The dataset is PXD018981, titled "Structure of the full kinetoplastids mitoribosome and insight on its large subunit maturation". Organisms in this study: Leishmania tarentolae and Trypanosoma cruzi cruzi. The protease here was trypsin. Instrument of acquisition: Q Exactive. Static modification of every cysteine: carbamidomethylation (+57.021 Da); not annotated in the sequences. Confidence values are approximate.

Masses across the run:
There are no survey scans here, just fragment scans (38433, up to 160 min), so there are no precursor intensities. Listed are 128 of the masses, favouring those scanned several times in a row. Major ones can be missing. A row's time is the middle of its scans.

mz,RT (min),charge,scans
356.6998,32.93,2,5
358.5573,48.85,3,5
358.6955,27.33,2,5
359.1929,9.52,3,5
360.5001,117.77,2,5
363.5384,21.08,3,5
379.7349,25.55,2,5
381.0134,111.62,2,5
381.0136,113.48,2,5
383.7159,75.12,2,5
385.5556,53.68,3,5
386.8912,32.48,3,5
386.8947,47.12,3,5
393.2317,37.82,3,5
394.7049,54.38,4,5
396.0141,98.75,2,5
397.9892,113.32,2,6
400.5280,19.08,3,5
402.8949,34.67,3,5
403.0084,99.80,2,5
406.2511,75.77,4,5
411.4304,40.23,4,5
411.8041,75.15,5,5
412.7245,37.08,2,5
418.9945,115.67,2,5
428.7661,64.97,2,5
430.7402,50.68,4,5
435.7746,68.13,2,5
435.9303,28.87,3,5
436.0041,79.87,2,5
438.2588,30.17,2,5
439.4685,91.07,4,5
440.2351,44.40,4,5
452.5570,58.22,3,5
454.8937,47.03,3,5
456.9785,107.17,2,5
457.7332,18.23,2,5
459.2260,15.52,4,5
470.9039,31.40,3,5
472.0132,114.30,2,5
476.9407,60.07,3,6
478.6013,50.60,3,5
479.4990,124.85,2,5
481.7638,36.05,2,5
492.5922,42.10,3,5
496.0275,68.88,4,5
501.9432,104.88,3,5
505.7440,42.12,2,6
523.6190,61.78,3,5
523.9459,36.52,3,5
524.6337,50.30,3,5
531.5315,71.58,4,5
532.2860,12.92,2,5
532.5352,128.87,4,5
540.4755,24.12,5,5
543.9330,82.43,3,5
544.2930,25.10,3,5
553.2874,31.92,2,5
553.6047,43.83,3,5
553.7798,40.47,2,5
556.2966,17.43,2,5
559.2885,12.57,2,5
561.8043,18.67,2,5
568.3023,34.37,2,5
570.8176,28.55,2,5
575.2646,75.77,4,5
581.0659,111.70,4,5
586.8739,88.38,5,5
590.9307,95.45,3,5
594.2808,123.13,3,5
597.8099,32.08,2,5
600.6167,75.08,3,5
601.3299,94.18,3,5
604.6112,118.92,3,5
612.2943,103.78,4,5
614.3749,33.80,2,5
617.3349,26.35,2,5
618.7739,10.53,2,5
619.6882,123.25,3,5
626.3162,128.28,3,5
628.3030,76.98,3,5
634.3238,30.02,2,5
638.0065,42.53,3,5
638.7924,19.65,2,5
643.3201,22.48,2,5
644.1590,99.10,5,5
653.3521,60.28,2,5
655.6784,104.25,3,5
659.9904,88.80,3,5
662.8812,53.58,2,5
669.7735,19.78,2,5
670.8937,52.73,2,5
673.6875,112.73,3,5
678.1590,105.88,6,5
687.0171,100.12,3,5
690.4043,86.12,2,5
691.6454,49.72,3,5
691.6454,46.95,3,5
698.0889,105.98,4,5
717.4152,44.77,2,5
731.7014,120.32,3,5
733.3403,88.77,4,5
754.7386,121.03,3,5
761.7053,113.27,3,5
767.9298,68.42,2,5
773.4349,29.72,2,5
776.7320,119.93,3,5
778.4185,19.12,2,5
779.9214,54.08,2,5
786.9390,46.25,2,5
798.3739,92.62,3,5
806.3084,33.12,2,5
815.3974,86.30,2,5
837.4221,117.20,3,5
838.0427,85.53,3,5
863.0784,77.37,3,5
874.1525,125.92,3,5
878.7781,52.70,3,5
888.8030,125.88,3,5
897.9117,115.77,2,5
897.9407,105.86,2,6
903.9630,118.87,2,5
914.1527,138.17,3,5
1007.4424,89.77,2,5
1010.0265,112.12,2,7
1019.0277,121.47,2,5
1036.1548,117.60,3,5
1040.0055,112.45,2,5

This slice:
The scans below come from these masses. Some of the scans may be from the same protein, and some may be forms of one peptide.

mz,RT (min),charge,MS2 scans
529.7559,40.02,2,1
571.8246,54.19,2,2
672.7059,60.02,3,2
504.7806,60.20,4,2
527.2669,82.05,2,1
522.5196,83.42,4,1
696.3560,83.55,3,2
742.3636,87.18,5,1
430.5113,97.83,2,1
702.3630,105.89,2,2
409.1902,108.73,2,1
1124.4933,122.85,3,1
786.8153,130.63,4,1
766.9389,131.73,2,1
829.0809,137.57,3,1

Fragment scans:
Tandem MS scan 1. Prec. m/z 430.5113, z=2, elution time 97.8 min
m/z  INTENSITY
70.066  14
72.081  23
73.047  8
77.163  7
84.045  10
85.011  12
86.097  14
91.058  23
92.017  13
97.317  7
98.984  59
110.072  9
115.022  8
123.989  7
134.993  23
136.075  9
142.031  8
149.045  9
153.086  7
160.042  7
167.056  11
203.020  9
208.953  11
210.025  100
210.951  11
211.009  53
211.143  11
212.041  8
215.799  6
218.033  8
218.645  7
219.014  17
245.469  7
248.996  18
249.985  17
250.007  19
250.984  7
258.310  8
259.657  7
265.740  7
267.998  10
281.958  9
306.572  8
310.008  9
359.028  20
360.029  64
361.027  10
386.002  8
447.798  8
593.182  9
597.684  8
Proposed sequence: unidentified

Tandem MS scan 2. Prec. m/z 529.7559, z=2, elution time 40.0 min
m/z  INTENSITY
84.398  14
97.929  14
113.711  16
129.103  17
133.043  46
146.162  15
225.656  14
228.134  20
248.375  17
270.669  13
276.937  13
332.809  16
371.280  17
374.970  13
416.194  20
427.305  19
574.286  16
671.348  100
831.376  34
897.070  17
Proposed sequence: no confident match

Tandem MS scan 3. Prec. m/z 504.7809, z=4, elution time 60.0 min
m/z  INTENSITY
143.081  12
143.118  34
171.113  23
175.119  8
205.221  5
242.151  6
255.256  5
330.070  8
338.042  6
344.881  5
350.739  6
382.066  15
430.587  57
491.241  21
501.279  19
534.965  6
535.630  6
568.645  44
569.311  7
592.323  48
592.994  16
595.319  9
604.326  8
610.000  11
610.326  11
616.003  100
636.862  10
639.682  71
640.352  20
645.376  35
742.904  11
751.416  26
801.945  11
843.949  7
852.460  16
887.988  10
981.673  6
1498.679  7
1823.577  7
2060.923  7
Proposed sequence: VAAATTPDKPRREFTSLR (confidence 90%)
Protein: AB hydrolase-1 domain-containing protein (ECC02_001571, A0A7J6YFY0, Trypanosoma cruzi)
Ion assignments: 143.081 internal AA, 143.118 a(2), 171.113 b(2), 175.119 y(1), 242.151 b(3), 430.587 y(10)^3, 501.279 y(12)^3, 534.965 y(13)^3, 568.645 y(14)^3, 592.323 y(15)^3, 616.003 y(16)^3, 636.862 y(10)-NH3^2, 639.682 y(17)^3, 645.376 y(10)^2, 742.904 y(12)-NH3^2, 751.416 y(12)^2, 801.945 y(13)^2, 843.949 y(14)-NH3^2, 852.460 y(14)^2, 887.988 y(15)^2

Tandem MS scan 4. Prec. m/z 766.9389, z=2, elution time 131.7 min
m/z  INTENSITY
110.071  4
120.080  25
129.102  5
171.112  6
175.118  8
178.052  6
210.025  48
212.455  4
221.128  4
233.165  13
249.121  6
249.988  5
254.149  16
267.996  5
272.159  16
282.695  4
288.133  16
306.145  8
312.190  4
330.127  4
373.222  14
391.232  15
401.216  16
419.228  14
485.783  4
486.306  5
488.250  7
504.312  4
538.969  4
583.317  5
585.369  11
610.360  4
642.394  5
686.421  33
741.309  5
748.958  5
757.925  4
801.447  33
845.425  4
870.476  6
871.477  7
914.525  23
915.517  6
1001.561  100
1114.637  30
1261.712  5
Proposed sequence: IGTFISLDTPLVTR (confidence 99%)
Protein: AB hydrolase-1 domain-containing protein (ECC02_001571, A0A7J6YFY0, Trypanosoma cruzi)
Ion assignments: 120.080 F immonium, 171.112 b(2), 175.118 y(1), 221.128 internal TF-CO, 249.121 internal TF, 254.149 b(3)-H2O, 272.159 b(3), 288.133 internal GTF-H2O, 306.145 internal GTF, 312.190 internal TPL, 391.232 a(4), 401.216 b(4)-H2O, 419.228 b(4), 585.369 y(5), 686.421 y(6), 757.925 parent-H2O^2, 801.447 y(7), 914.525 y(8), 1001.561 y(9), 1114.637 y(10), 1261.712 y(11)

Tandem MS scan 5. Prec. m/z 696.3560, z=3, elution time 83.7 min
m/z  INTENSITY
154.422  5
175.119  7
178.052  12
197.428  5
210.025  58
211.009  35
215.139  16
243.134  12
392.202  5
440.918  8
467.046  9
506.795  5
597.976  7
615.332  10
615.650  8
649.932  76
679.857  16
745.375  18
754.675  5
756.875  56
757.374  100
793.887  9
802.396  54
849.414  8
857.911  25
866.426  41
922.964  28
Proposed sequence: ELLQNMEQREEIAKAER (confidence 99%)
Protein: AB hydrolase-1 domain-containing protein (ECC02_001571, A0A7J6YFY0, Trypanosoma cruzi)
Ion assignments: 175.119 y(1), 215.139 a(2), 243.134 b(2), 615.332 y(10)^2, 615.650 y(15)^3, 679.857 y(11)^2, 745.375 y(12)^2, 757.374 b(12)^2, 793.887 y(13)-NH3^2, 802.396 y(13)^2, 857.911 y(14)-NH3^2, 866.426 y(14)^2, 922.964 y(15)^2

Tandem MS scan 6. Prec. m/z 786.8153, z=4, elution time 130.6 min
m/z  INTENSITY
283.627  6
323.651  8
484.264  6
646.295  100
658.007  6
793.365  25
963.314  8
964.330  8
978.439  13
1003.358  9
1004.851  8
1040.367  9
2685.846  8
Proposed sequence: no peptide assigned

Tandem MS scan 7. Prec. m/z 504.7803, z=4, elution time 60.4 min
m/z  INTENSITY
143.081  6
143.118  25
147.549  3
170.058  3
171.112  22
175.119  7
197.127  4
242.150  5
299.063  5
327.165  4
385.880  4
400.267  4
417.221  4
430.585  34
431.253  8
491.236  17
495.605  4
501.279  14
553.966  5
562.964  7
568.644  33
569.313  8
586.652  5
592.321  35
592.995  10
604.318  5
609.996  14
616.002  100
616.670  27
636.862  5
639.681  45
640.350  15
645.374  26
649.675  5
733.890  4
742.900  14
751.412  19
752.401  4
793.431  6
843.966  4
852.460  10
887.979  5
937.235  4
Same precursor as scan 3 and at about the same time. Recurring here: that scan's y(12)^2, y(12)^3, y(14)^2, y(14)^3, y(15)^2, y(15)^3, y(16)^3 and y(17)^3.
Proposed sequence: VAAATTPDKPRREFTSLR (confidence 90%)
Protein: AB hydrolase-1 domain-containing protein (ECC02_001571, A0A7J6YFY0, Trypanosoma cruzi)
Ion assignments: 143.081 internal AA, 143.118 a(2), 171.112 b(2), 175.119 y(1), 242.150 b(3), 430.585 y(10)^3, 501.279 y(12)^3, 568.644 y(14)^3, 592.321 y(15)^3, 616.002 y(16)^3, 636.862 y(10)-NH3^2, 639.681 y(17)^3, 645.374 y(10)^2, 742.900 y(12)-NH3^2, 751.412 y(12)^2, 793.431 y(13)-NH3^2, 852.460 y(14)^2, 887.979 y(15)^2

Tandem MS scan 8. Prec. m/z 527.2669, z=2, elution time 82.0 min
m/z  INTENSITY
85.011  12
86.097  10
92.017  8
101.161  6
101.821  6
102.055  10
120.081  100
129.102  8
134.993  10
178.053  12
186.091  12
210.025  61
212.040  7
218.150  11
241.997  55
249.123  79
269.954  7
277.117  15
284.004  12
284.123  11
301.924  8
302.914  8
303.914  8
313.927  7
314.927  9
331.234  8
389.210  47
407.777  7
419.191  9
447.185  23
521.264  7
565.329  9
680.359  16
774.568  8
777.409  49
Proposed sequence: FEPDAYIAK (confidence 99%)
Protein: AB hydrolase-1 domain-containing protein (ECC02_001571, A0A7J6YFY0, Trypanosoma cruzi)
Ion assignments: 86.097 L/I immonium, 102.055 E immonium, 120.081 F immonium, 129.102 y(1)-H2O, 218.150 y(2), 249.123 a(2), 277.117 b(2), 284.123 internal PDA, 331.234 y(3), 389.210 y(7)^2, 447.185 internal PDAY, 565.329 y(5), 680.359 y(6), 777.409 y(7)

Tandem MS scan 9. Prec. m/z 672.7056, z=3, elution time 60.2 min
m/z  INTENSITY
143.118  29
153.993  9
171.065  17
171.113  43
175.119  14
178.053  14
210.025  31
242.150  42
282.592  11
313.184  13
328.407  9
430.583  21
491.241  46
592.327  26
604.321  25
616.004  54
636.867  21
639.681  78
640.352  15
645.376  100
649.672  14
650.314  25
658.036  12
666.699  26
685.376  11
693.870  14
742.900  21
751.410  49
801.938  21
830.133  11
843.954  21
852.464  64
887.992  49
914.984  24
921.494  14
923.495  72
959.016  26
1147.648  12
Same neutral mass as scan 3, at another charge and at about the same time. Shared peaks include scan 3's y(1), y(10)^2, y(12)^2, y(13)^2, y(14)^2, y(15)^3, y(16)^3 and y(17)^3.
Proposed sequence: VAAATTPDKPRREFTSLR (confidence 90%)
Protein: AB hydrolase-1 domain-containing protein (ECC02_001571, A0A7J6YFY0, Trypanosoma cruzi)
Ion assignments: 143.118 a(2), 171.113 b(2), 175.119 y(1), 242.150 b(3), 313.184 b(4), 592.327 y(15)^3, 616.004 y(16)^3, 636.867 y(10)-NH3^2, 639.681 y(17)^3, 645.376 y(10)^2, 666.699 parent-H2O^3, 742.900 y(12)-NH3^2, 751.410 y(12)^2, 801.938 y(13)^2, 843.954 y(14)-NH3^2, 852.464 y(14)^2, 914.984 y(16)-NH3^2, 921.494 b(17)^2, 923.495 y(16)^2, 959.016 y(17)^2

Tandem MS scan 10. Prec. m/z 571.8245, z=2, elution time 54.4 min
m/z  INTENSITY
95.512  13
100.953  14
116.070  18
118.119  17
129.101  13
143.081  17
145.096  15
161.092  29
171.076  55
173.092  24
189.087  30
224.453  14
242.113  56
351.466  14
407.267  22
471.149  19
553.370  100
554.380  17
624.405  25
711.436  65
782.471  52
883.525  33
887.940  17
Proposed sequence: STATASAPPLVK (confidence 99%)
Protein: AB hydrolase-1 domain-containing protein (ECC02_001571, A0A7J6YFY0, Trypanosoma cruzi)
Ion assignments: 129.101 y(1)-H2O, 145.096 internal TA-CO, 161.092 a(2), 171.076 b(2)-H2O, 173.092 internal TA, 189.087 b(2), 242.113 b(3)-H2O, 407.267 internal PPLV, 553.370 y(5), 624.405 y(6), 711.436 y(7), 782.471 y(8), 883.525 y(9)

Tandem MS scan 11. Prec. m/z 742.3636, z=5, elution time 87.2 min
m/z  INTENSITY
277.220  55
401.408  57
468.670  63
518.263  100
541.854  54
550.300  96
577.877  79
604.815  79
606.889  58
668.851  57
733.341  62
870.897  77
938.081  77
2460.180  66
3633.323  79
Proposed sequence: not identified

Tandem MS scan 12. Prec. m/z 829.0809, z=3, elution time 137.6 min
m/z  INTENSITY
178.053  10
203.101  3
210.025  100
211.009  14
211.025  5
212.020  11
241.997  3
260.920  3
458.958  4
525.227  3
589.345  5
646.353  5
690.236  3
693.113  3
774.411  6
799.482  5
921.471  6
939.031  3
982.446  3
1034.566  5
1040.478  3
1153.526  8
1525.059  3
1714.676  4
Proposed sequence: SLYHDYLFNPAEIFQSDGLVR with an M+1 precursor (confidence 90%)
Protein: AB hydrolase-1 domain-containing protein (ECC02_001571, A0A7J6YFY0, Trypanosoma cruzi)
Ion assignments: 646.353 y(6), 774.411 y(7), 921.471 y(8), 1034.566 y(9), 1040.478 b(18)-H2O^2, 1153.526 b(9)

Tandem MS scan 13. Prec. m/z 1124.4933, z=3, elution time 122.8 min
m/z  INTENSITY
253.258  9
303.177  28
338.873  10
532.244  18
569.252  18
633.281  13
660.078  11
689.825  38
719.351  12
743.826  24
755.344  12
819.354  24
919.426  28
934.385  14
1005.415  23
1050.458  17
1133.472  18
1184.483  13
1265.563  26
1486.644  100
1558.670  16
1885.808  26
Proposed sequence: RYEQAAAEMSQLMMSSAPANAQADSAEGGDQR (confidence 90%)
Protein: a variant or close relative of AB hydrolase-1 domain-containing protein (ECC02_001571, A0A7J6YFY0, Trypanosoma cruzi)
Ion assignments: 303.177 y(2), 532.244 y(5), 569.252 b(10)^2, 633.281 b(11)^2, 689.825 b(12)^2, 719.351 b(6), 743.826 y(15)^2, 755.344 b(13)^2, 819.354 y(8), 919.426 b(8), 934.385 y(9), 1005.415 y(10), 1050.458 b(9), 1133.472 y(11), 1265.563 b(11), 1486.644 y(15), 1885.808 b(17)

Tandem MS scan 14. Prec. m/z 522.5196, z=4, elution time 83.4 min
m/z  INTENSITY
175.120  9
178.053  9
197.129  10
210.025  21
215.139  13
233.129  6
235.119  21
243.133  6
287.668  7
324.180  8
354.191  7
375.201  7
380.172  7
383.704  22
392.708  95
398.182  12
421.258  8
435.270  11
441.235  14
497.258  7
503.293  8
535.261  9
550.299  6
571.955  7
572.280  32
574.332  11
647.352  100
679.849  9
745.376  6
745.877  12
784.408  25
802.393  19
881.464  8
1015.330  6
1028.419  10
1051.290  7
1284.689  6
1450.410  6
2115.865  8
Same neutral mass as scan 5, at another charge and at about the same time. Recurring here: scan 5's b(2), y(1), y(11)^2, y(12)^2 and y(13)^2.
Proposed sequence: ELLQNMEQREEIAKAER (confidence 99%)
Protein: AB hydrolase-1 domain-containing protein (ECC02_001571, A0A7J6YFY0, Trypanosoma cruzi)
Ion assignments: 175.120 y(1), 215.139 a(2), 243.133 b(2), 287.668 y(5)^2, 375.201 y(3), 497.258 y(12)^3, 503.293 y(4), 535.261 y(13)^3, 574.332 y(5), 679.849 y(11)^2, 745.376 y(12)^2, 802.393 y(13)^2

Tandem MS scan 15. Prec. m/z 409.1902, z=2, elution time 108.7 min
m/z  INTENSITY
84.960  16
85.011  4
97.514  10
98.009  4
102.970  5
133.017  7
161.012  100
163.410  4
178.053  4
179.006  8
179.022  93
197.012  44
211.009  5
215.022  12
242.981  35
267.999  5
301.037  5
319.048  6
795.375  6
Proposed sequence: none found

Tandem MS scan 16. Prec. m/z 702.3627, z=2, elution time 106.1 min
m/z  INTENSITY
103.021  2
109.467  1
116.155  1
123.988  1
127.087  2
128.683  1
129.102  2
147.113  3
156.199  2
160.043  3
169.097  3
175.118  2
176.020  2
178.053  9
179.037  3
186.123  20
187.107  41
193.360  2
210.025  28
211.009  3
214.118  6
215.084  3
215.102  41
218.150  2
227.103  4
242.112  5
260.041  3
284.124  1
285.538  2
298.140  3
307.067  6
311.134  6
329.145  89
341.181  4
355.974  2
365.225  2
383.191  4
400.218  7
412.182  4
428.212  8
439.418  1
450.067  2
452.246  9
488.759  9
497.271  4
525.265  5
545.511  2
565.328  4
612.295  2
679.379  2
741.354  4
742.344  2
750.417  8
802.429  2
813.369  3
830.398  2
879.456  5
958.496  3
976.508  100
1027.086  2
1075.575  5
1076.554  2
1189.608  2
Proposed sequence: DVNVPEANLSFAK (confidence 99%)
Protein: AB hydrolase-1 domain-containing protein (ECC02_001571, A0A7J6YFY0, Trypanosoma cruzi)
Ion assignments: 129.102 y(1)-H2O, 147.113 y(1), 186.123 internal VN-CO, 187.107 a(2), 214.118 internal VN, 215.102 b(2), 218.150 y(2), 227.103 internal PE, 298.140 internal PEA, 311.134 b(3)-H2O, 329.145 b(3), 400.218 a(4), 412.182 internal PEAN, 428.212 b(4), 452.246 y(4), 488.759 y(9)^2, 497.271 a(5), 525.265 b(5), 565.328 y(5), 612.295 internal PEANLS, 679.379 y(6), 750.417 y(7), 879.456 y(8), 958.496 y(9)-H2O, 976.508 y(9), 1075.575 y(10), 1189.608 y(11)

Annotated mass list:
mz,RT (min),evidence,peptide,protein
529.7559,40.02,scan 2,not assigned,-
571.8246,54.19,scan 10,STATASAPPLVK,AB hydrolase-1 domain-containing protein (A0A7J6YFY0)
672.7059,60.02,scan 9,VAAATTPDKPRREFTSLR,AB hydrolase-1 domain-containing protein (A0A7J6YFY0)
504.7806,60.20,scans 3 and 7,VAAATTPDKPRREFTSLR,AB hydrolase-1 domain-containing protein (A0A7J6YFY0)
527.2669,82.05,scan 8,FEPDAYIAK,AB hydrolase-1 domain-containing protein (A0A7J6YFY0)
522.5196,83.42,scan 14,ELLQNMEQREEIAKAER,AB hydrolase-1 domain-containing protein (A0A7J6YFY0)
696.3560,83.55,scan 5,ELLQNMEQREEIAKAER,AB hydrolase-1 domain-containing protein (A0A7J6YFY0)
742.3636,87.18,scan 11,not assigned,-
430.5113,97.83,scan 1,not assigned,-
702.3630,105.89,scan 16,DVNVPEANLSFAK,AB hydrolase-1 domain-containing protein (A0A7J6YFY0)
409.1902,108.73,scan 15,not assigned,-
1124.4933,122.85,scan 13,RYEQAAAEMSQLMMSSAPANAQADSAEGGDQR,a variant or close relative of AB hydrolase-1 domain-containing protein (A0A7J6YFY0)
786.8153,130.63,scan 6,not assigned,-
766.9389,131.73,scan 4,IGTFISLDTPLVTR,AB hydrolase-1 domain-containing protein (A0A7J6YFY0)
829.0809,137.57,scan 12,SLYHDYLFNPAEIFQSDGLVR with an M+1 precursor,AB hydrolase-1 domain-containing protein (A0A7J6YFY0)

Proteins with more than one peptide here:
- Scans 3, 4, 5, 7, 8, 9, 10, 12, 13, 14 and 16: 8 peptides of AB hydrolase-1 domain-containing protein (ECC02_001571, A0A7J6YFY0, Trypanosoma cruzi) or of its close relatives.